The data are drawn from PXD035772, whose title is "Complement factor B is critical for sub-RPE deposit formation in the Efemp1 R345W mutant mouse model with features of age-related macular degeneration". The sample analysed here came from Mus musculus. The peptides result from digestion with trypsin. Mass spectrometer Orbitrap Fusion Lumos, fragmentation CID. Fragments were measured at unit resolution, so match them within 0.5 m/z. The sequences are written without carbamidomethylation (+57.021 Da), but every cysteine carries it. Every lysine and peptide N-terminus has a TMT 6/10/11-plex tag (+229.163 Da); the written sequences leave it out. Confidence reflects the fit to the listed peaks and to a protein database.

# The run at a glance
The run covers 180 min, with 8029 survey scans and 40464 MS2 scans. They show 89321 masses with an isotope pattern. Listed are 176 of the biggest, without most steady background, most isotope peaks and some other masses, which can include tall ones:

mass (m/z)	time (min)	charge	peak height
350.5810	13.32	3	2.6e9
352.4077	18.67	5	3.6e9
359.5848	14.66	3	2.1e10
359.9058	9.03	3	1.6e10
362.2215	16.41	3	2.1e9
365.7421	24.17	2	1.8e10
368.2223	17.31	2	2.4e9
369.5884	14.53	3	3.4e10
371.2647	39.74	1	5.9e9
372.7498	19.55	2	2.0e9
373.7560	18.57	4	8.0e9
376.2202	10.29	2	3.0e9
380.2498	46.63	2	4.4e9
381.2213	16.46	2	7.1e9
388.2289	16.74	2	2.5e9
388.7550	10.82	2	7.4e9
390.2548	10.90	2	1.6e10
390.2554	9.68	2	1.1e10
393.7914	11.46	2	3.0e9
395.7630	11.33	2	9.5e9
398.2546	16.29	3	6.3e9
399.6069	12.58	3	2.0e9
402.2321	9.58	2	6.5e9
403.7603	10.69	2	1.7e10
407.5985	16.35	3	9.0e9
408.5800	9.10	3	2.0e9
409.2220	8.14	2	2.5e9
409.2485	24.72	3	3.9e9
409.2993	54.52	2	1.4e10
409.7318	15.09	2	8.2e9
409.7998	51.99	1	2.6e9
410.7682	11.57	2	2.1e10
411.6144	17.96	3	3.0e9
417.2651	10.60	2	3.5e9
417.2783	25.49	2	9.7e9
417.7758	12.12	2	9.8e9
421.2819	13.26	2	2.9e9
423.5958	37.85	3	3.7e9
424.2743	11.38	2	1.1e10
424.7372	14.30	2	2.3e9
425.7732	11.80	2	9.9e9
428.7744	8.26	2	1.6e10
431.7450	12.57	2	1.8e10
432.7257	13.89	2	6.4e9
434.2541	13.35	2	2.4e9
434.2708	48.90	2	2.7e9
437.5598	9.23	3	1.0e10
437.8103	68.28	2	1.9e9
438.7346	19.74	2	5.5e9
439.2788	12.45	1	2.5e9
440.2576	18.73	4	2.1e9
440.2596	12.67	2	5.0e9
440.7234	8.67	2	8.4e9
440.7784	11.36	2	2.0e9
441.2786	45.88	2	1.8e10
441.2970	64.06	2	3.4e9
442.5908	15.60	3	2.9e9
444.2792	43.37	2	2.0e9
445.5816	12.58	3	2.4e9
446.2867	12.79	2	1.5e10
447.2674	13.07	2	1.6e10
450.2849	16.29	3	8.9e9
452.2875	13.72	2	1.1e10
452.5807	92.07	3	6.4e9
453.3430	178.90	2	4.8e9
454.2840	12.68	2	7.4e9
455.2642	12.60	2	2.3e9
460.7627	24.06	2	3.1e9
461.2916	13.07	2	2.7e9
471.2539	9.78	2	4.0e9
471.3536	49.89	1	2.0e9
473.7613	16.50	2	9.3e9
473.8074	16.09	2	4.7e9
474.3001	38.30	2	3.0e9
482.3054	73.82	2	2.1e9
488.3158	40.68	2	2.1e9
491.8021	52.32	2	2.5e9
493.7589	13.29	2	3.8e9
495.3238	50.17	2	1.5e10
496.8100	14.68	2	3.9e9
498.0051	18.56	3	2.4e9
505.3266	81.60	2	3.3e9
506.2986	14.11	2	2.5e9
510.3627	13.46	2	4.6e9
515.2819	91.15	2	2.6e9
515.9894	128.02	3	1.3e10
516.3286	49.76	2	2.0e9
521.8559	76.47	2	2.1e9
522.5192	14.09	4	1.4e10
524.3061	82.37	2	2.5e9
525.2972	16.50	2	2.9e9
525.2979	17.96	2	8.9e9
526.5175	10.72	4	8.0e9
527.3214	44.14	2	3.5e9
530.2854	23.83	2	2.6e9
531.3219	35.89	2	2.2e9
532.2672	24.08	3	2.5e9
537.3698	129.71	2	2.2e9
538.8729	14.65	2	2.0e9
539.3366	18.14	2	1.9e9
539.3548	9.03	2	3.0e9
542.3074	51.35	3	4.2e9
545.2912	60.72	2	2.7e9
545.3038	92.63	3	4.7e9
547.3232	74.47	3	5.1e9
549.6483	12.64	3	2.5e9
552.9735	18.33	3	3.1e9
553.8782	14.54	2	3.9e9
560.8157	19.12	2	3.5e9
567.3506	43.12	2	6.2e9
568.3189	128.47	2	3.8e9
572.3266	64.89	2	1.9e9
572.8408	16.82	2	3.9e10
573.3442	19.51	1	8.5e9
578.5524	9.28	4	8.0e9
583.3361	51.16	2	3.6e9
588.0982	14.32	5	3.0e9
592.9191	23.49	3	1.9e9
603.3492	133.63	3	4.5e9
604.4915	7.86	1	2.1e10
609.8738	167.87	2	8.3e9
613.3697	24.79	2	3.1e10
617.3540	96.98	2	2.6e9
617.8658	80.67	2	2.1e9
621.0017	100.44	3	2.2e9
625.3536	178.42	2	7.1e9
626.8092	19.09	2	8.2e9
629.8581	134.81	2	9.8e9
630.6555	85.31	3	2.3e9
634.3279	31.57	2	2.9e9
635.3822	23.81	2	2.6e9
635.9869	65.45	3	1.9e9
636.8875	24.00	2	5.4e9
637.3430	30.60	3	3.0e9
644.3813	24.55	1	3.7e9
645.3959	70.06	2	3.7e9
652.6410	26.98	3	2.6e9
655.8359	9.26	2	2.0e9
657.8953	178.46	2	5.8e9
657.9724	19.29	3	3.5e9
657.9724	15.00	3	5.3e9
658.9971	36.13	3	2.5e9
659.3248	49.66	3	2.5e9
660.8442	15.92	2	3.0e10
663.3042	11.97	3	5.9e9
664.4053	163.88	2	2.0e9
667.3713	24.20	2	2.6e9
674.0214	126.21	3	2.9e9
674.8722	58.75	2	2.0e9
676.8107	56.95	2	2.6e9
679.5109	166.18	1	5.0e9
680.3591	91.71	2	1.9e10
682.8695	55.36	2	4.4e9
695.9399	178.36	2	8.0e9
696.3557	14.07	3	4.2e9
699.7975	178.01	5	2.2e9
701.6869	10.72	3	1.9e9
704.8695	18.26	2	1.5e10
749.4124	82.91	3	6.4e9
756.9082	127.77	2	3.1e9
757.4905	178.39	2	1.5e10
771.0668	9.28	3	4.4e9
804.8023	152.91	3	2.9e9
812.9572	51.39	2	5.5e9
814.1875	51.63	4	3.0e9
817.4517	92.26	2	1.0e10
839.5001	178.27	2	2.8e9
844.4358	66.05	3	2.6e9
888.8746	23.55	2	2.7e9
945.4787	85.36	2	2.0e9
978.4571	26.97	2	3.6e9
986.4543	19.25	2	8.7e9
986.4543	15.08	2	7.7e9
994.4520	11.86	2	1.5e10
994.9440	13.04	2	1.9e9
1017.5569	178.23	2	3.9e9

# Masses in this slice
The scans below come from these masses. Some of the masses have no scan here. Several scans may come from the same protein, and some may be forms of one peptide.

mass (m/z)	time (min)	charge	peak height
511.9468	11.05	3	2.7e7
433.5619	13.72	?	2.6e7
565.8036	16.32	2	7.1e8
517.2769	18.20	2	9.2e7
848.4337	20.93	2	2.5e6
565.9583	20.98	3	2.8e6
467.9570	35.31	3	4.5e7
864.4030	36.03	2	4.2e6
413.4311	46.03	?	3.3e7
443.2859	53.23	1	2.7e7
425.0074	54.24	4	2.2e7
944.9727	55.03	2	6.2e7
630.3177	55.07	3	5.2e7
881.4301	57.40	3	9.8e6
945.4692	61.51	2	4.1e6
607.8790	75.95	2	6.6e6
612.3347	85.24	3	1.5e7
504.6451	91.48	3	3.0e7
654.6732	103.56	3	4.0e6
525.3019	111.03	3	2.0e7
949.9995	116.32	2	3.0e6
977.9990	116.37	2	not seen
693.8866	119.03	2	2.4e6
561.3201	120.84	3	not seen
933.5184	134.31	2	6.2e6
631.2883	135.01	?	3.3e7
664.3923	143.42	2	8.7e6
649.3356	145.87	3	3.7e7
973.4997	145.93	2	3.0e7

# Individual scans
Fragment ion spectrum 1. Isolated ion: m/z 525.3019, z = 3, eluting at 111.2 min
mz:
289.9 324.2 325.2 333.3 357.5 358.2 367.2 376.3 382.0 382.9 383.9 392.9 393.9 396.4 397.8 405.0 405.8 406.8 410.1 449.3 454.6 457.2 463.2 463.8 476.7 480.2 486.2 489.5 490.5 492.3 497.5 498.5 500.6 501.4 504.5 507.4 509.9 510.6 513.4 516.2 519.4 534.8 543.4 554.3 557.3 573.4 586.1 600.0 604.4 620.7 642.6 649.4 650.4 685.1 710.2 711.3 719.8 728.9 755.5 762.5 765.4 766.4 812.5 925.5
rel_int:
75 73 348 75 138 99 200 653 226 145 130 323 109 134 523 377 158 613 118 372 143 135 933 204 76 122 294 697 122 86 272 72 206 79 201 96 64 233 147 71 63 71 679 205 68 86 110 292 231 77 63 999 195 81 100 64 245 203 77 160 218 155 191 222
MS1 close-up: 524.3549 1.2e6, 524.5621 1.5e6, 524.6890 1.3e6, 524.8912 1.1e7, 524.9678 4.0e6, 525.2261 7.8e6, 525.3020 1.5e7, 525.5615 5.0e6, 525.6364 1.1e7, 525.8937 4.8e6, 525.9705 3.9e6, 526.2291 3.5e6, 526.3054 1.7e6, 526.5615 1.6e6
Fragment assignments: [(376.3, "y1"), (489.5, "y2"), (649.4, "y3"), (325.2, "y3^2"), (762.5, "y4"), (382.0, "y4^2"), (604.4, "y8^2"), (367.2, "b1"), (289.9, "b3^2"), (333.3, "b4^2"), (812.5, "b5"), (406.8, "b5^2"), (925.5, "b6"), (463.2, "b6^2"), (543.4, "b7^2"), (600.0, "b8^2"), (324.2, "b4-H2O^2"), (397.8, "b5-H2O^2"), (519.4, "p-H2O^3"), (490.5, "y2+i"), (650.4, "y3+i")]
Top hit: HPNSFICLK
P(correct): 99%

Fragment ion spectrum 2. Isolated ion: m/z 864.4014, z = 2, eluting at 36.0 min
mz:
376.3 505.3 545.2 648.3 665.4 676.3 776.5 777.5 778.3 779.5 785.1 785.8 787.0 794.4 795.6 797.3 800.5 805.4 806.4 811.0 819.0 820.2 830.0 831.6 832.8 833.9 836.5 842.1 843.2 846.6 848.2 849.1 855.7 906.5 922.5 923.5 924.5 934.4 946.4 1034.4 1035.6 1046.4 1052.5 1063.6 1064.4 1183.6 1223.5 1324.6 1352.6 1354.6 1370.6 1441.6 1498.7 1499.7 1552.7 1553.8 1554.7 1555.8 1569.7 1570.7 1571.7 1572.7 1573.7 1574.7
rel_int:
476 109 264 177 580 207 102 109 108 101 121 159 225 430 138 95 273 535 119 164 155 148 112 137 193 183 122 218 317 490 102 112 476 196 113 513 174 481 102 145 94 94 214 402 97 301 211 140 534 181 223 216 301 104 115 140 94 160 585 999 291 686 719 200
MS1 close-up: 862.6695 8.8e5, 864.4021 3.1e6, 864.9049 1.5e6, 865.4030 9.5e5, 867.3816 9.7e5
Fragment assignments: [(376.3, "y1"), (505.3, "y2"), (665.4, "y3"), (794.4, "y4"), (923.5, "y5"), (1052.5, "y6"), (1183.6, "y7"), (1354.6, "y9"), (1441.6, "y10"), (545.2, "b4"), (676.3, "b5"), (805.4, "b6"), (934.4, "b7"), (1063.6, "b8"), (1223.5, "b9"), (1352.6, "b10"), (776.5, "y4-H2O"), (1046.4, "b8-NH3"), (1324.6, "a10"), (648.3, "y3-NH3 or a5"), (777.5, "y4-NH3 or a6"), (906.5, "y5-NH3 or a7"), (855.7, "p-H2O^2"), (795.6, "y4+i"), (806.4, "b6+i"), (924.5, "y5+i")]
Top hit: GSGNMEEECEK
P(correct): 99%

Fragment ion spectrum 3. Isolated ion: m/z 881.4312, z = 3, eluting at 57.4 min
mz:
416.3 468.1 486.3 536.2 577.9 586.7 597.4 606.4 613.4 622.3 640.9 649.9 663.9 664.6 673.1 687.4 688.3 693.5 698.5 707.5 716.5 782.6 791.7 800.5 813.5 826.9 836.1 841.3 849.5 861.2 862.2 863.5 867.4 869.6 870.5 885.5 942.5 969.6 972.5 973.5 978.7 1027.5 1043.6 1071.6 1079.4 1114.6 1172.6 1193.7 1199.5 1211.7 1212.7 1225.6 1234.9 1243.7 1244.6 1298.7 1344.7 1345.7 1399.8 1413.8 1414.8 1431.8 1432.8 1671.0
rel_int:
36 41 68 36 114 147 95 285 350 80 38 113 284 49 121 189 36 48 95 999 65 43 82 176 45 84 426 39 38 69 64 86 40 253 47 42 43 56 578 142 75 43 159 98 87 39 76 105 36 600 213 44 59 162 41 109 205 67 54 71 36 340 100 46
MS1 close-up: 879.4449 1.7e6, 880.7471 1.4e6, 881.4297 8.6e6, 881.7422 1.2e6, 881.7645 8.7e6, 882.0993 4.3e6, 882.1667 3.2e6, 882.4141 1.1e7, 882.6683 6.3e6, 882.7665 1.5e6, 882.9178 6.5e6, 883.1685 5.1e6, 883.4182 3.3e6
Fragment assignments: [(687.4, "y6"), (885.5, "y8"), (972.5, "y9"), (1043.6, "y10"), (1114.6, "y11"), (1211.7, "y12"), (606.4, "y12^2"), (1298.7, "y13"), (649.9, "y13^2"), (1399.8, "y14"), (597.4, "b4"), (813.5, "b6"), (942.5, "b7"), (1071.6, "b8"), (1172.6, "b9"), (1243.7, "b10"), (1344.7, "b11"), (673.1, "b11^2"), (1431.8, "b12"), (716.5, "b12^2"), (800.5, "b14^2"), (1671.0, "b15"), (836.1, "b15^2"), (978.7, "b18^2"), (867.4, "y8-H2O"), (1193.7, "y12-H2O"), (640.9, "y13-H2O^2"), (1413.8, "b12-H2O"), (707.5, "b12-H2O^2"), (791.7, "b14-H2O^2"), (826.9, "b15-H2O^2"), (969.6, "b18-H2O^2"), (688.3, "y6+i"), (973.5, "y9+i"), (1212.7, "y12+i"), (1244.6, "b10+i"), (1345.7, "b11+i"), (1414.8, "b12-H2O+i"), (1432.8, "b12+i")]
Top hit: PAAQSEEETATSPAASPTPQSAER
P(correct): 99%

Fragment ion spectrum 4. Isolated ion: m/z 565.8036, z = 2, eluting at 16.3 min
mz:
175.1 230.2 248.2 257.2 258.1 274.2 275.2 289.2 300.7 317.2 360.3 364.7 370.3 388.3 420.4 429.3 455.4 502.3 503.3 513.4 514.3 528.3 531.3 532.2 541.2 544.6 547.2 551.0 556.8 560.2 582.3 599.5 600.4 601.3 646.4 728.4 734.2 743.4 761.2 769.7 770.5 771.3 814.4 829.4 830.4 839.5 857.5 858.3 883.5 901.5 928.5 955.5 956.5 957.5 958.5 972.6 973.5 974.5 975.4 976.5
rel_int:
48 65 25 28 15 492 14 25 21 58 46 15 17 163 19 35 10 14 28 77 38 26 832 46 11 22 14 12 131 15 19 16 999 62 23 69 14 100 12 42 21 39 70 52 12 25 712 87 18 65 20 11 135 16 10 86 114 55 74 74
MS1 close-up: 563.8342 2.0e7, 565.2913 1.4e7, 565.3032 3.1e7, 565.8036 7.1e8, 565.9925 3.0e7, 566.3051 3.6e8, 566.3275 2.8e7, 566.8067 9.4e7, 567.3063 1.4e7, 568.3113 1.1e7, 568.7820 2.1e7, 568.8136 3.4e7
Fragment assignments: [(175.1, "y1"), (274.2, "y2"), (531.3, "y4"), (646.4, "y5"), (743.4, "y6"), (814.4, "y7"), (317.2, "b1"), (388.3, "b2"), (600.4, "b4"), (728.4, "b5"), (857.5, "b6"), (956.5, "b7"), (513.4, "y4-H2O"), (839.5, "b6-H2O"), (289.2, "a1"), (360.3, "a2"), (829.4, "a6"), (928.5, "a7"), (556.8, "p-H2O^2"), (532.2, "y4+i"), (601.3, "b4+i"), (858.3, "b6+i"), (957.5, "b7+i")]
Top hit: SAPDQEVR
P(correct): 99%

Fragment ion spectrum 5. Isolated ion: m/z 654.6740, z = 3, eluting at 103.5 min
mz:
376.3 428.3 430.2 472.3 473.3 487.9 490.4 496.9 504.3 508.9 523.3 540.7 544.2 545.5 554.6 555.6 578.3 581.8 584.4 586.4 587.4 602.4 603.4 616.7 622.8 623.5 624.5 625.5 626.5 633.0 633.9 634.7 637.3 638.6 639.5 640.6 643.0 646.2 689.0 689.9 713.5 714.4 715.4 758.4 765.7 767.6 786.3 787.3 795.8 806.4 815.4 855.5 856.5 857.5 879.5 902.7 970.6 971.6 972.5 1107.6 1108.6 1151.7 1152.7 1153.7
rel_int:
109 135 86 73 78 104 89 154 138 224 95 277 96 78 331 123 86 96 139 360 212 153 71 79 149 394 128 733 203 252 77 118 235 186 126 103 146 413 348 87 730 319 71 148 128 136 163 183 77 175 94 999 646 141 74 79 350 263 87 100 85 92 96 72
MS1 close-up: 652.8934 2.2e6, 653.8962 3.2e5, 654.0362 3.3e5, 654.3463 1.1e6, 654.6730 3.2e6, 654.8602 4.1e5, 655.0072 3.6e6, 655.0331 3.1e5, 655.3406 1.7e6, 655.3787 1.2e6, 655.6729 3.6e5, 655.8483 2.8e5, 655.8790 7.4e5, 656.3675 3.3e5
Fragment assignments: [(430.2, "y4"), (586.4, "y6"), (758.4, "y8"), (855.5, "y9"), (428.3, "y9^2"), (496.9, "y10^2"), (1152.7, "y11"), (625.5, "y12^2"), (584.4, "b4"), (713.5, "b5"), (970.6, "b7"), (1107.6, "b8"), (554.6, "b8^2"), (689.0, "b11^2"), (795.8, "b14^2"), (714.4, "b5+i"), (856.5, "y9+i"), (971.6, "b7+i"), (1108.6, "b8+i"), (1153.7, "y11+i")]
Top hit: LGALEPCHPGDGVGPTR
P(correct): 95%

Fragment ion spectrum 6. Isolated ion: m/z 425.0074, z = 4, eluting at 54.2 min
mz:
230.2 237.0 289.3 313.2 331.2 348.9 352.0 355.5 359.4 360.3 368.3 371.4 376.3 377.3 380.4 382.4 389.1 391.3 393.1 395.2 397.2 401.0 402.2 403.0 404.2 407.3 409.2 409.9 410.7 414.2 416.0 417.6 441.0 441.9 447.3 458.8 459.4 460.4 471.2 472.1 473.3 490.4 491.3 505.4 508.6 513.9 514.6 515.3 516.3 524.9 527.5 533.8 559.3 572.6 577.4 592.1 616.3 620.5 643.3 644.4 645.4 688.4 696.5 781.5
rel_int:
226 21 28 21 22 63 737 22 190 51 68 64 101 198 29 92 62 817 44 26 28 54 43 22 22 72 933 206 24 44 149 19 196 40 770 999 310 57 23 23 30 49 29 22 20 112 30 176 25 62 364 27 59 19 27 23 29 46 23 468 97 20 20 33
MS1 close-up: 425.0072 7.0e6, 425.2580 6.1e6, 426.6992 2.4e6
Fragment assignments: [(376.3, "y1"), (409.2, "y5^2"), (458.8, "y6^2"), (527.5, "y7^2"), (352.0, "y7^3"), (620.5, "y9^2"), (447.3, "y10^3"), (515.3, "b3"), (644.4, "b4"), (781.5, "b5"), (391.3, "b5^2"), (441.0, "b6^2"), (533.8, "b8^2"), (382.4, "b5-H2O^2"), (331.2, "a1"), (516.3, "b3+i"), (645.4, "b4+i")]
Top hit: EVGEHVVSVRK
P(correct): 99%

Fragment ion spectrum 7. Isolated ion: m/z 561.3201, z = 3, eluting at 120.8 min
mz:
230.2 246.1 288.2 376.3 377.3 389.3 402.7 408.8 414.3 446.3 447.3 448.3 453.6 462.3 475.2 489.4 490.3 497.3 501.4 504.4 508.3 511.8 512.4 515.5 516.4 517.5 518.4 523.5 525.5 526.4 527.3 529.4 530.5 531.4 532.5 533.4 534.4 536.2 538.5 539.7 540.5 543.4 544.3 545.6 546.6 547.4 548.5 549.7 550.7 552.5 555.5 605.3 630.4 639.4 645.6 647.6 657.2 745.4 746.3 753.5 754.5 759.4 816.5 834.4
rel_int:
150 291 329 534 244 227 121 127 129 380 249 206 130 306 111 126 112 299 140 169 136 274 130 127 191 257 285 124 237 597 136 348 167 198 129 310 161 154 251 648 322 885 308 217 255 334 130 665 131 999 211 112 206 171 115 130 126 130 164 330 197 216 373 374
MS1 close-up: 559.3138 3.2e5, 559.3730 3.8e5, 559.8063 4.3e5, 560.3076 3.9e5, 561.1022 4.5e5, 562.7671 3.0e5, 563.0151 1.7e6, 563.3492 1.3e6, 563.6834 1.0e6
Fragment assignments: [(288.2, "y2"), (389.3, "y3"), (526.4, "y4"), (639.4, "y5"), (753.5, "y6"), (462.3, "y8^2"), (446.3, "b2"), (630.4, "b4"), (759.4, "b5"), (816.5, "b6"), (408.8, "b6^2"), (647.6, "b10^2"), (508.3, "y4-H2O"), (527.3, "y4+i")]
Top hit: SEIAEGLNLHTIR
P(correct): 99%

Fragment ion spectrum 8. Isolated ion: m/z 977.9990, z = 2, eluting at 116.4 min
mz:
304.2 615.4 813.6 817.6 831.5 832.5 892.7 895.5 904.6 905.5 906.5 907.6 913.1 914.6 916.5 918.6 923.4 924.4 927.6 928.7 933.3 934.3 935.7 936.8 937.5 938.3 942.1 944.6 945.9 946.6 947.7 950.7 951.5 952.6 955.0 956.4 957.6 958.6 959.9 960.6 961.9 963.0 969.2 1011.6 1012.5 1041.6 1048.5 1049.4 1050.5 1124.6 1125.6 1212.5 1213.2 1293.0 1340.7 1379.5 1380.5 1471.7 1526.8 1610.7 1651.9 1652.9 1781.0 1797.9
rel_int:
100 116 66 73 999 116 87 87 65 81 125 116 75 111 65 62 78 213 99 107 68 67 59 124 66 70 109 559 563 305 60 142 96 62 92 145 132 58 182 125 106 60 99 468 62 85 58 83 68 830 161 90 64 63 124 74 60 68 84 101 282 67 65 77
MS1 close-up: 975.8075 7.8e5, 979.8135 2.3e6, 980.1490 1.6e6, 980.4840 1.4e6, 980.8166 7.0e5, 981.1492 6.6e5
Fragment assignments: [(304.2, "y2"), (817.6, "y7"), (914.6, "y8"), (1011.6, "y9"), (1124.6, "y10"), (1340.7, "y12"), (1526.8, "y14"), (615.4, "b4"), (831.5, "b6"), (944.6, "b7"), (1041.6, "b8"), (1651.9, "b14"), (1781.0, "b15"), (813.6, "b6-H2O"), (927.6, "b7-NH3"), (916.5, "a7"), (969.2, "p-H2O^2"), (832.5, "b6+i"), (1012.5, "y9+i"), (1125.6, "y10+i"), (1652.9, "b14+i")]
Top hit: AQGETDLPPGVLEDER
P(correct): 99%

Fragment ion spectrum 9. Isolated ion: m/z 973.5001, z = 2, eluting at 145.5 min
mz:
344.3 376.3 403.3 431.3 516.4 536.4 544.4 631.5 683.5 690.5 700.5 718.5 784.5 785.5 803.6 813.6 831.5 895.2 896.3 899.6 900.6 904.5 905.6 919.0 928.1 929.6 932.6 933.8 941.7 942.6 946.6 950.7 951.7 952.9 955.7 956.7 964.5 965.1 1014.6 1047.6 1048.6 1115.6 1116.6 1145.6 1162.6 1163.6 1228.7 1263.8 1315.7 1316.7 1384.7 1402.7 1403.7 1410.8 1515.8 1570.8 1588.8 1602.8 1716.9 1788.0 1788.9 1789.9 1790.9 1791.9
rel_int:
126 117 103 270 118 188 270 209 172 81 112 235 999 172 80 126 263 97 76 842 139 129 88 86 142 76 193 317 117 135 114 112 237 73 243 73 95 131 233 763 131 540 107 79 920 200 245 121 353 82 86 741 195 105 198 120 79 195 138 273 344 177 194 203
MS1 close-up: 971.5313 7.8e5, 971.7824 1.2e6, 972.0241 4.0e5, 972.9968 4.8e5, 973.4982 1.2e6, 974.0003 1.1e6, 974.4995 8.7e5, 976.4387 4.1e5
Fragment assignments: [(376.3, "y1"), (536.4, "y2"), (683.5, "y3"), (784.5, "y4"), (899.6, "y5"), (1014.6, "y6"), (1115.6, "y7"), (1228.7, "y8"), (1315.7, "y9"), (1402.7, "y10"), (1515.8, "y11"), (1602.8, "y12"), (344.3, "b1"), (431.3, "b2"), (544.4, "b3"), (631.5, "b4"), (718.5, "b5"), (831.5, "b6"), (932.6, "b7"), (1047.6, "b8"), (1162.6, "b9"), (1263.8, "b10"), (1410.8, "b11"), (1570.8, "b12"), (1384.7, "y10-H2O"), (700.5, "b5-H2O"), (813.6, "b6-H2O"), (1145.6, "b9-NH3"), (403.3, "a2"), (516.4, "a3"), (690.5, "a5"), (803.6, "a6"), (964.5, "p-H2O^2"), (785.5, "y4+i"), (900.6, "y5+i"), (1048.6, "b8+i"), (1116.6, "y7+i"), (1163.6, "b9+i"), (1316.7, "y9+i"), (1403.7, "y10+i")]
Top hit: NSISSLTDDTFCK
P(correct): 99%

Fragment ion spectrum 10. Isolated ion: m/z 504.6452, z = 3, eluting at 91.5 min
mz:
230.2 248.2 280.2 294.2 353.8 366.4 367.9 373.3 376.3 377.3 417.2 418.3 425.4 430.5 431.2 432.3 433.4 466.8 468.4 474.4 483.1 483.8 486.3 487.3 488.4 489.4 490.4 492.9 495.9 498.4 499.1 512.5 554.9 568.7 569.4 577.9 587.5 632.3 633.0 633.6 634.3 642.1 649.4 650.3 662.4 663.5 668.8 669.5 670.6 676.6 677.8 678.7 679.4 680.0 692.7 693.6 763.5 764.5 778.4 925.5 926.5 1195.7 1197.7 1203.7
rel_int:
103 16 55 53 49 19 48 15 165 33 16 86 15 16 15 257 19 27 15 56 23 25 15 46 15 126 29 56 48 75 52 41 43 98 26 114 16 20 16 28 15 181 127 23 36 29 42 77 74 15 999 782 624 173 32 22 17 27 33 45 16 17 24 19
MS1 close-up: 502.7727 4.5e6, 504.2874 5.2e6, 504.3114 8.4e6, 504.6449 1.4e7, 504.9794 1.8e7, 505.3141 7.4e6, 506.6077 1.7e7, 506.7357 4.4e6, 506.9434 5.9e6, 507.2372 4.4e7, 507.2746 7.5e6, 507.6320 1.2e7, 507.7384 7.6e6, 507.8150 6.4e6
Fragment assignments: [(376.3, "y1"), (677.8, "y4"), (778.4, "y5"), (367.9, "b2^2"), (418.3, "b3^2"), (466.8, "b4^2"), (568.7, "b6^2 or y6^2")]
Top hit: M[+15.9949]KTPFGK
P(correct): 95%

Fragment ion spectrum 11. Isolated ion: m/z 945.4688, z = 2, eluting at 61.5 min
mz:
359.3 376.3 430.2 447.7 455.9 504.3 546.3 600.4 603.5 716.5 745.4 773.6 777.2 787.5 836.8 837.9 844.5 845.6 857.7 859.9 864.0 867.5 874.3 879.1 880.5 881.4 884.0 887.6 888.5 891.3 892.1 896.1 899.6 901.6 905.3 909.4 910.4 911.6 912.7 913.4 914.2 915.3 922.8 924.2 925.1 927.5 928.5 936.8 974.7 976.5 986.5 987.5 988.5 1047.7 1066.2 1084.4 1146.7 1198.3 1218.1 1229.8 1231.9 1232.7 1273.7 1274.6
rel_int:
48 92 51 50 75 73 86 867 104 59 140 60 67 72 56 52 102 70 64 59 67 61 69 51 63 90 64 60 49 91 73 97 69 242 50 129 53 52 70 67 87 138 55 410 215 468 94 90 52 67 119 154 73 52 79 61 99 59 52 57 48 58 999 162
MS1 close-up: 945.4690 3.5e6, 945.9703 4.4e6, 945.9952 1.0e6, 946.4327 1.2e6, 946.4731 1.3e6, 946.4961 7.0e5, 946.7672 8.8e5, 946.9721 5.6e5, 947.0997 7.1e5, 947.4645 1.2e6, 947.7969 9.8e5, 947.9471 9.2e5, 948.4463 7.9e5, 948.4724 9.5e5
Fragment assignments: [(504.3, "y4"), (745.4, "y6"), (844.5, "y7"), (1229.8, "y10"), (359.3, "b1"), (430.2, "b2"), (1273.7, "b9"), (600.4, "y5-NH3"), (899.6, "b6-H2O"), (845.6, "y7+i"), (1274.6, "b9+i")]
Top hit: EAACQQQ[+0.9840]VQIEEAR
P(correct): 40%
Other possibilities: EAACQQ[+0.9840]QVQIEEAR 30%; EAACQ[+0.9840]QQVQIEEAR 10%; EAACQQQVQIEEAR via the M+1 peak 5%

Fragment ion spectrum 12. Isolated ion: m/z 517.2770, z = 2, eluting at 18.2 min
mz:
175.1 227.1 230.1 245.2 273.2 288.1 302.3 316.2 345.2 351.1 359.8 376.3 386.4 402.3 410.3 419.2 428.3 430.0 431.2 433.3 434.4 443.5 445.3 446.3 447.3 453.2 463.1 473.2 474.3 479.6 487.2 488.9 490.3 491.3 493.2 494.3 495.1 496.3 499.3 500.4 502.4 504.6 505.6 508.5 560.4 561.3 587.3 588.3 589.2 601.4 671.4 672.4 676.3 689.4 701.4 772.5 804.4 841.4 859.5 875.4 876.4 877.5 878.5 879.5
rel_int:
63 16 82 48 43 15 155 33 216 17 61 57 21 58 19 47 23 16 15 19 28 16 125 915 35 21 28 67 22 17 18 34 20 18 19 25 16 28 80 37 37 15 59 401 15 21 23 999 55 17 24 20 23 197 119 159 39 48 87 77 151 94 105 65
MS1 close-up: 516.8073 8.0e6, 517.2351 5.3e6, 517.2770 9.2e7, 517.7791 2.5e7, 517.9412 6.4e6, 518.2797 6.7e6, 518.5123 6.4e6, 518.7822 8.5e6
Fragment assignments: [(175.1, "y1"), (446.3, "y4"), (561.3, "y5"), (689.4, "y6"), (345.2, "b1"), (473.2, "b2"), (588.3, "b3"), (701.4, "b4"), (772.5, "b5"), (859.5, "b6"), (245.2, "y2-NH3"), (316.2, "y3-NH3"), (428.3, "y4-H2O"), (671.4, "y6-H2O"), (841.4, "b6-H2O"), (445.3, "a2"), (508.5, "p-H2O^2"), (447.3, "y4+i"), (474.3, "b2+i"), (589.2, "b3+i")]
Top hit: DQDLASR
P(correct): 99%

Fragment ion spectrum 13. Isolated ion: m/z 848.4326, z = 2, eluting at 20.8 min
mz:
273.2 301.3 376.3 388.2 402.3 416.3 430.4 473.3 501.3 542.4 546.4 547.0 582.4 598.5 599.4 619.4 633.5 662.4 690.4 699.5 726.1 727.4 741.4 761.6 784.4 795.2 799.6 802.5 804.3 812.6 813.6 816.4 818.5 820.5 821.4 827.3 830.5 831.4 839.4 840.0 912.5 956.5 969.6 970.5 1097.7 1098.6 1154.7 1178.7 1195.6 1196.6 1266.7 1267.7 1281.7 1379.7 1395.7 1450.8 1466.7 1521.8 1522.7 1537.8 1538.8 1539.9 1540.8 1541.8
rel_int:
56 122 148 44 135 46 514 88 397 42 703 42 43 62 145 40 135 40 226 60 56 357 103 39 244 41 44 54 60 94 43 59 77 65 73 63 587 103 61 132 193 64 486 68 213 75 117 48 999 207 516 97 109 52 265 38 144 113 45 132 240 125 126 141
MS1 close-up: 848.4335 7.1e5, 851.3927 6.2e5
Fragment assignments: [(542.4, "y5"), (599.4, "y6"), (969.6, "y10"), (1195.6, "y12"), (1266.7, "y13"), (1395.7, "y14"), (301.3, "b1"), (430.4, "b2"), (501.3, "b3"), (1097.7, "b9"), (1154.7, "b10"), (1379.7, "b12"), (1450.8, "b13"), (1521.8, "b14"), (582.4, "y6-NH3"), (1178.7, "y12-NH3"), (273.2, "a1"), (402.3, "a2"), (473.3, "a3"), (699.5, "a5"), (727.4, "y7 or b5"), (784.4, "b6 or y8"), (912.5, "y9 or b7"), (839.4, "p-H2O^2"), (970.5, "y10+i"), (1196.6, "y12+i"), (1267.7, "y13+i"), (1522.7, "b14+i")]
Top hit: AEAPEGQGQGPQAAR
P(correct): 99%

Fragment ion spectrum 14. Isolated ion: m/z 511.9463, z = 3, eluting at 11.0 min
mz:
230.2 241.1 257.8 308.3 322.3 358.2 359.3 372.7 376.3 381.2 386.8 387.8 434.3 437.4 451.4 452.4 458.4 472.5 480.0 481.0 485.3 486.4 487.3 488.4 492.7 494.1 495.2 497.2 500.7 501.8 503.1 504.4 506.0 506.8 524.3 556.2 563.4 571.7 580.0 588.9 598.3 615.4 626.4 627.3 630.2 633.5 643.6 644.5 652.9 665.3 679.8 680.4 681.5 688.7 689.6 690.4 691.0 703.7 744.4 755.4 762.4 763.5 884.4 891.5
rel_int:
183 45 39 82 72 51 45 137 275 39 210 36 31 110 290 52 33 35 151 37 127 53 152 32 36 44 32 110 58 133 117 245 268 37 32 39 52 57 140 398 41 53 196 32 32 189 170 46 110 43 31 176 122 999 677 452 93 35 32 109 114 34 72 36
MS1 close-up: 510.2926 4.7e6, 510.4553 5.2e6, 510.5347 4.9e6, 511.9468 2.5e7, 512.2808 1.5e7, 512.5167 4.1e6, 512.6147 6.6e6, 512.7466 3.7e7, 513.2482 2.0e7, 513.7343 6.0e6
Fragment assignments: [(376.3, "y1"), (504.4, "y2"), (633.5, "y3"), (762.4, "y4"), (891.5, "y5"), (588.9, "y7^2"), (358.2, "b1"), (386.8, "b4^2"), (451.4, "b5^2"), (487.3, "y2-NH3"), (372.7, "y4-H2O^2"), (437.4, "y5-H2O^2"), (501.8, "y6-H2O^2"), (626.4, "b3-NH3"), (755.4, "b4-NH3"), (884.4, "b5-NH3"), (580.0, "b7^2 or y7-H2O^2"), (506.0, "p-H2O^3"), (488.4, "y2-NH3+i"), (627.3, "b3-NH3+i"), (763.5, "y4+i")]
Top hit: QREEEEQK
P(correct): 99%

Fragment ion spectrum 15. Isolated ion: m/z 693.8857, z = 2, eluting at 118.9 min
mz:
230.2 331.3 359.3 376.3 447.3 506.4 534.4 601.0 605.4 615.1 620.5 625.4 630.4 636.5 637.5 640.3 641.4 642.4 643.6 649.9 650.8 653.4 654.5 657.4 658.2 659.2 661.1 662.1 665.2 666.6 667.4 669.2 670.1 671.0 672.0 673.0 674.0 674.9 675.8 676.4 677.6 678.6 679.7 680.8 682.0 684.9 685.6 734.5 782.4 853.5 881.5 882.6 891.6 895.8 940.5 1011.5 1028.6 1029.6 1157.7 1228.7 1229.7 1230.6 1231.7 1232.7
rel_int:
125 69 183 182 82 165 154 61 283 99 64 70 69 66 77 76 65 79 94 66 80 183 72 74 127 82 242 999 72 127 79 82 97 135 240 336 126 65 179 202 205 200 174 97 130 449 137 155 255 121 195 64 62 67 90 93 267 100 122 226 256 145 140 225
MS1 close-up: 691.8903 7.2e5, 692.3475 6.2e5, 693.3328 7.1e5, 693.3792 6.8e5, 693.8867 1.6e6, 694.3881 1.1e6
Fragment assignments: [(376.3, "y1"), (447.3, "y2"), (534.4, "y3"), (605.4, "y4"), (734.5, "y5"), (881.5, "y6"), (1028.6, "y7"), (359.3, "b1"), (506.4, "b2"), (653.4, "b3"), (782.4, "b4"), (853.5, "b5"), (940.5, "b6"), (1011.5, "b7"), (331.3, "a1"), (625.4, "a3"), (684.9, "p-H2O^2"), (654.5, "b3+i"), (882.6, "y6+i"), (1029.6, "y7+i")]
Top hit: EFFEASAK
P(correct): 99%

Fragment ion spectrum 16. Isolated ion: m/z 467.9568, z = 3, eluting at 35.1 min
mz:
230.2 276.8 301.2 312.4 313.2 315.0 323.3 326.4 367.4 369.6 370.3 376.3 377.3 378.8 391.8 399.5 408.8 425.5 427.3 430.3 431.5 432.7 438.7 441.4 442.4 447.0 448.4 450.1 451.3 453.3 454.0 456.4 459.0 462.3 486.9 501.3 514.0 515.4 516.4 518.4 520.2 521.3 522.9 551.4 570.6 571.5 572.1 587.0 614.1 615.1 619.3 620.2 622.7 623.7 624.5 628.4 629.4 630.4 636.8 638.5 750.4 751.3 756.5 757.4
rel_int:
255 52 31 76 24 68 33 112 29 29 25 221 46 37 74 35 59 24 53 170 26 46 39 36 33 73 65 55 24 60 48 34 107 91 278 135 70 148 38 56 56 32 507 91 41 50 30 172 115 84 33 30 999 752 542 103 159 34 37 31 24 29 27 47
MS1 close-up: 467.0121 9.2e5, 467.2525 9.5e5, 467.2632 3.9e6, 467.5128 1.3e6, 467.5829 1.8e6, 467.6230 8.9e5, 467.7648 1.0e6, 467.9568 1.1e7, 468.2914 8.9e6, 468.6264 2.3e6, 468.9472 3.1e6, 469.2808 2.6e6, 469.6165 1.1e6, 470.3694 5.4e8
Fragment assignments: [(376.3, "y1"), (486.9, "y6^2"), (551.4, "y7^2"), (301.2, "b1"), (430.3, "b2"), (501.3, "b3"), (629.4, "b4"), (757.4, "b5"), (515.4, "y2-NH3"), (628.4, "y3-NH3"), (462.3, "p-H2O^3"), (377.3, "y1+i"), (431.5, "b2+i"), (516.4, "y2-NH3+i"), (630.4, "b4+i")]
Top hit: AEAQQLRK
P(correct): 99%

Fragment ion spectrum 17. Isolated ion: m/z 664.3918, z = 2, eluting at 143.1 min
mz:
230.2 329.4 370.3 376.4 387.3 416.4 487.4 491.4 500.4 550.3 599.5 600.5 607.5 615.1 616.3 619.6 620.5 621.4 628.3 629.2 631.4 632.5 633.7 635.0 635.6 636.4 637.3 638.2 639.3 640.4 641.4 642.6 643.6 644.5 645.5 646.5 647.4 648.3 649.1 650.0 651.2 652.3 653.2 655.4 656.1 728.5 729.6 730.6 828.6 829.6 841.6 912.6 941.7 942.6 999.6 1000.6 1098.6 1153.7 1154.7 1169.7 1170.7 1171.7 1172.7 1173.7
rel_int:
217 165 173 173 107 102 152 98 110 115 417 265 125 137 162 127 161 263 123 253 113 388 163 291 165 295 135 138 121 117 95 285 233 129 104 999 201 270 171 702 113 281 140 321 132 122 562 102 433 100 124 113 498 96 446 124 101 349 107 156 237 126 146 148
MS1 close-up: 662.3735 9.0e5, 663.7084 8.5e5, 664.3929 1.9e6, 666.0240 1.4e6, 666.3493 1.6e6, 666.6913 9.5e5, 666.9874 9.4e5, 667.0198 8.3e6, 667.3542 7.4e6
Fragment assignments: [(387.3, "y3"), (500.4, "y4"), (599.5, "y5"), (728.5, "y6"), (841.6, "y7"), (912.6, "y8"), (999.6, "y9"), (329.4, "b1"), (416.4, "b2"), (487.4, "b3"), (600.5, "b4"), (729.6, "b5"), (828.6, "b6"), (941.7, "b7"), (1153.7, "b9"), (370.3, "y3-NH3"), (655.4, "p-H2O^2"), (730.6, "b5+i"), (829.6, "b6+i"), (942.6, "b7+i"), (1000.6, "y9+i"), (1154.7, "b9+i")]
Top hit: VSALEVLPDR
P(correct): 99%

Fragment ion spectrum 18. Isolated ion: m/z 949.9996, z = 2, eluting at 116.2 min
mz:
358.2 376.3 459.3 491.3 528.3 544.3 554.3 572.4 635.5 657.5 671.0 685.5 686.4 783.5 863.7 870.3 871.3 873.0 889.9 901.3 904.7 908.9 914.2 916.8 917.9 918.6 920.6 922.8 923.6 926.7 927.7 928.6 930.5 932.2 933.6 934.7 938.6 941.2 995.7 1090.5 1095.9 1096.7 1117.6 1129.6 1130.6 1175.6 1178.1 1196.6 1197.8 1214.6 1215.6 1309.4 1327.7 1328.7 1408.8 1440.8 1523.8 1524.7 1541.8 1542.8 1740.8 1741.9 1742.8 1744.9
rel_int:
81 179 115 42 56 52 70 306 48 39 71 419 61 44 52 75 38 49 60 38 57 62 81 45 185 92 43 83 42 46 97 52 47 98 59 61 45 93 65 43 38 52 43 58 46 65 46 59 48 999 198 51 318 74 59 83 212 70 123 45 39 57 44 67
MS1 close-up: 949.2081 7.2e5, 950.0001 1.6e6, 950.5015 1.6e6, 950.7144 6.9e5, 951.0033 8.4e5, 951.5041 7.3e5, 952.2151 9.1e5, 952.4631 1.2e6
Fragment assignments: [(376.3, "y1"), (491.3, "y2"), (783.5, "y4"), (1117.6, "y7"), (1214.6, "y8"), (1327.7, "y9"), (1440.8, "y10"), (1541.8, "y11"), (358.2, "b1"), (459.3, "b2"), (572.4, "b3"), (685.5, "b4"), (1408.8, "b10"), (1523.8, "b11"), (1196.6, "y8-H2O"), (554.3, "b3-H2O"), (544.3, "a3"), (657.5, "a4"), (941.2, "p-H2O^2"), (686.4, "b4+i"), (1215.6, "y8+i"), (1328.7, "y9+i"), (1542.8, "y11+i")]
Top hit: QTILPSCSYEDK
P(correct): 99%

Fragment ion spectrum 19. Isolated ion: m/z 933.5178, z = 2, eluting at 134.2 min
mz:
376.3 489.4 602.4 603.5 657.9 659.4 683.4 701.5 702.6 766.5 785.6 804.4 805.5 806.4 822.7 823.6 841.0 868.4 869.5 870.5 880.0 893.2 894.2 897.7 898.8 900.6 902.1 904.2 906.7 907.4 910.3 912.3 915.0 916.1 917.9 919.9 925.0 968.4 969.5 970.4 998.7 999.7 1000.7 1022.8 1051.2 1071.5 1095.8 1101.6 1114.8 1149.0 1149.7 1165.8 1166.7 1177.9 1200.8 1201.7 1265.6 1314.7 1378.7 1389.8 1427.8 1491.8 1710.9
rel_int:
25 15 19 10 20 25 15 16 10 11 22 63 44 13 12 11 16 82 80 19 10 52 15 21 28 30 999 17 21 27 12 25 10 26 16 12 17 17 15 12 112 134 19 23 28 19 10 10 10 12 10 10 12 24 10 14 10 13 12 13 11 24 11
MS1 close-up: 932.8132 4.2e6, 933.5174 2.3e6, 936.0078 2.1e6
Fragment assignments: [(376.3, "y1"), (998.7, "y7"), (868.4, "b6")]
Top hit: TM[+15.9949]STSDPAEVLIK
P(correct): 90%

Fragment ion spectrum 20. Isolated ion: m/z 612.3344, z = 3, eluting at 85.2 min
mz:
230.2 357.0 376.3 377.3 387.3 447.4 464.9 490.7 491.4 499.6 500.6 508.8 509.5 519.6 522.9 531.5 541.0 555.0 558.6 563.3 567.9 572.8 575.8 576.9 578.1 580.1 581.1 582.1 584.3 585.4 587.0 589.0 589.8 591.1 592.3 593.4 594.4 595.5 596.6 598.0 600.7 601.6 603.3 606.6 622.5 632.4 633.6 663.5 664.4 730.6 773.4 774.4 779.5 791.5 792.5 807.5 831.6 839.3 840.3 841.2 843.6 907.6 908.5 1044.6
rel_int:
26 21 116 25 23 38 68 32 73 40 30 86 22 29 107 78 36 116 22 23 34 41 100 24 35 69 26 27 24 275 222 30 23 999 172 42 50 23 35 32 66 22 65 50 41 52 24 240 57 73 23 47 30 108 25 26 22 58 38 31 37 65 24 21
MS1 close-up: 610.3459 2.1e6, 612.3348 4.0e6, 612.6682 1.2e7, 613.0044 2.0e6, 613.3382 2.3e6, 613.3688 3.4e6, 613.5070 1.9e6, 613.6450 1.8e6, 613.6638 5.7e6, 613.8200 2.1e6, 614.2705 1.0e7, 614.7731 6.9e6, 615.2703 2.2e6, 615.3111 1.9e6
Fragment assignments: [(376.3, "y1"), (663.5, "y4"), (791.5, "y5"), (464.9, "y6^2"), (632.4, "b4"), (779.5, "b5"), (907.6, "b6"), (1044.6, "b7"), (522.9, "b7^2"), (587.0, "b8^2"), (622.5, "b9^2"), (633.6, "b4+i"), (664.4, "y4+i"), (792.5, "y5+i"), (908.5, "b6+i")]
Top hit: FAALM[+15.9949]QHQATDK
P(correct): 99%

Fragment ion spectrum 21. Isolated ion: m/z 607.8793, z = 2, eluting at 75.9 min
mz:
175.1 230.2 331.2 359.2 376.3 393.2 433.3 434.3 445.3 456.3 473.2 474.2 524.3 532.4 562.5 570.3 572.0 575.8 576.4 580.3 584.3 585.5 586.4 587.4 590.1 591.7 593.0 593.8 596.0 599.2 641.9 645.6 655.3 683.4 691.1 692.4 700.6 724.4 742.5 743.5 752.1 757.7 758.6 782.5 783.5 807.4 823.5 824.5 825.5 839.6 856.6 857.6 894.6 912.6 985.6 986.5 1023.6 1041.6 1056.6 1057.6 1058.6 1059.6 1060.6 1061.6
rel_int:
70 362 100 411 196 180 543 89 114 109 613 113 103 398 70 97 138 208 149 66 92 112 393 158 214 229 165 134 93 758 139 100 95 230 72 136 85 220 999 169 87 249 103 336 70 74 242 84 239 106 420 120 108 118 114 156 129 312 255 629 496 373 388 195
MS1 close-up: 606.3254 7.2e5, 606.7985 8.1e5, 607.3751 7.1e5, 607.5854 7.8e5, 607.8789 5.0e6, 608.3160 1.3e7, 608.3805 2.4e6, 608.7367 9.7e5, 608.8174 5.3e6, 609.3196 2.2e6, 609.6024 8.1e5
Fragment assignments: [(376.3, "y1"), (433.3, "y2"), (532.4, "y3"), (645.6, "y4"), (742.5, "y5"), (856.6, "y6"), (359.2, "b1"), (473.2, "b2"), (570.3, "b3"), (683.4, "b4"), (782.5, "b5"), (456.3, "b2-NH3"), (331.2, "a1"), (445.3, "a2"), (839.6, "b6 or y6-NH3"), (599.2, "p-H2O^2"), (434.3, "y2+i"), (474.2, "b2+i"), (743.5, "y5+i"), (783.5, "b5+i"), (857.6, "y6+i")]
Top hit: ENPIVGK
P(correct): 99%

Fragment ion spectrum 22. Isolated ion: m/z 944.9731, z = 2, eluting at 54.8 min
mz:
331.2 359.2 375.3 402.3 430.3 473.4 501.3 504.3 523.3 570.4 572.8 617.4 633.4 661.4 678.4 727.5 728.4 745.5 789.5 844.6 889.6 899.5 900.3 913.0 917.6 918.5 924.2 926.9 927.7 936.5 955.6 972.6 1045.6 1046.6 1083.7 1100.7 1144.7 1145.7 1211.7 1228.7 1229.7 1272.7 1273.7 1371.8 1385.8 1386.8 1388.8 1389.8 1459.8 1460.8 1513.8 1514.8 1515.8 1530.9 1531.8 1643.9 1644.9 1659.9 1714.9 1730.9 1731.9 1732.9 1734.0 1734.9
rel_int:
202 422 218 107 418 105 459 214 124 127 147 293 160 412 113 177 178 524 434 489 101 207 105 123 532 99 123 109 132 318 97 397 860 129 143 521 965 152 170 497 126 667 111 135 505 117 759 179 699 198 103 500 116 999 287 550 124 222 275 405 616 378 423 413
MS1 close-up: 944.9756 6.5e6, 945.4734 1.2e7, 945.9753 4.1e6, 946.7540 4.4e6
Fragment assignments: [(375.3, "y3"), (504.3, "y4"), (617.4, "y5"), (745.5, "y6"), (844.6, "y7"), (972.6, "y8"), (1100.7, "y9"), (1228.7, "y10"), (1388.8, "y11"), (1459.8, "y12"), (1530.9, "y13"), (359.2, "b1"), (430.3, "b2"), (501.3, "b3"), (661.4, "b4"), (789.5, "b5"), (917.6, "b6"), (1045.6, "b7"), (1144.7, "b8"), (1272.7, "b9"), (1385.8, "b10"), (1514.8, "b11"), (1643.9, "b12"), (1714.9, "b13"), (727.5, "y6-H2O"), (728.4, "y6-NH3"), (955.6, "y8-NH3"), (1083.7, "y9-NH3"), (1211.7, "y10-NH3"), (1371.8, "y11-NH3"), (1513.8, "y13-NH3"), (899.5, "b6-H2O"), (331.2, "a1"), (402.3, "a2"), (473.4, "a3"), (633.4, "a4"), (889.6, "a6"), (918.5, "b6+i"), (1046.6, "b7+i"), (1145.7, "b8+i"), (1229.7, "y10+i"), (1273.7, "b9+i"), (1386.8, "b10+i"), (1389.8, "y11+i"), (1460.8, "y12+i"), (1515.8, "b11+i"), (1531.8, "y13+i"), (1644.9, "b12+i")]
Top hit: EAACQQQVQIEEAR
P(correct): 99%

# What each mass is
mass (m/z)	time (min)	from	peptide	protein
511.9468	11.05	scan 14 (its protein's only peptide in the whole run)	QREEEEQK	Zrsr2-ps1 (rests on one peptide)
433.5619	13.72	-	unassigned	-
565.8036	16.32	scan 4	SAPDQEVR	Arl3
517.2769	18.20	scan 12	DQDLASR	Luc7l2
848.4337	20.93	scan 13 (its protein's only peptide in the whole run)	AEAPEGQGQGPQAAR	Ppp1r12c (rests on one peptide)
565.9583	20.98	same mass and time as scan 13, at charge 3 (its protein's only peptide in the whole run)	AEAPEGQGQGPQAAR	Ppp1r12c (rests on one peptide)
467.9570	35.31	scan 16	AEAQQLRK	Cdc37
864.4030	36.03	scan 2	GSGNMEEECEK	Gfra2
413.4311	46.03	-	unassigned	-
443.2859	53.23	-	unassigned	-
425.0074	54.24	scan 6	EVGEHVVSVRK	Flnc
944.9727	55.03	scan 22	EAACQQQVQIEEAR	Agrn
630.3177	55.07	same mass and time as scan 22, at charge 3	EAACQQQVQIEEAR	Agrn
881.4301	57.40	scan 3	PAAQSEEETATSPAASPTPQSAER	Eif3b
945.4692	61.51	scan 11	EAACQQQ[+0.9840]VQIEEAR (modification uncertain)	Agrn
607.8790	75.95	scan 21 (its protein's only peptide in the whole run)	ENPIVGK	Rasa2 (rests on one peptide)
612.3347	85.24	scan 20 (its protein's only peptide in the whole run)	FAALM[+15.9949]QHQATDK	Dbr1 (rests on one peptide)
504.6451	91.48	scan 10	M[+15.9949]KTPFGK	Spin1
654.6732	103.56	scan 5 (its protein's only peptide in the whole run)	LGALEPCHPGDGVGPTR	Prdm8 (rests on one peptide)
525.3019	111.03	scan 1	HPNSFICLK	Ogn
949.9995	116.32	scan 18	QTILPSCSYEDK	Gfra2
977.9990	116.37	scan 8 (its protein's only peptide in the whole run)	AQGETDLPPGVLEDER	Wwc2 (rests on one peptide)
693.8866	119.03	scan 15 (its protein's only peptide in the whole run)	EFFEASAK	Rab3d (or a close relative) (rests on one peptide)
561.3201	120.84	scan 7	SEIAEGLNLHTIR	Arl3
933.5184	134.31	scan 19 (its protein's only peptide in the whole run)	TM[+15.9949]STSDPAEVLIK	Mtdh (rests on one peptide)
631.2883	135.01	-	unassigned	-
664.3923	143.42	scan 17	VSALEVLPDR	Spin1
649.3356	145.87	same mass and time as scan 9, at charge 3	NSISSLTDDTFCK	Ogn
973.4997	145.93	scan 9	NSISSLTDDTFCK	Ogn

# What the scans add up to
- Scans 1 and 9: 2 peptides of Mimecan (Ogn, Q62000). These scans cover residues 244-256 and 282-290 of its 298 residues.
- Scans 2 and 18: 2 peptides of GDNF family receptor alpha-2 (Gfra2, O08842). These scans cover residues 235-246 and 327-337 of its 464 residues.
- Scans 4 and 7: 2 peptides of ADP-ribosylation factor-like protein 3 (Arl3, Q9WUL7). These scans cover residues 12-19 and 137-149 of its 182 residues.
- Scans 10 and 17: 2 peptides of Spindlin-1 (Spin1, Q61142). These scans cover residues 1-7 and 108-117 of its 262 residues.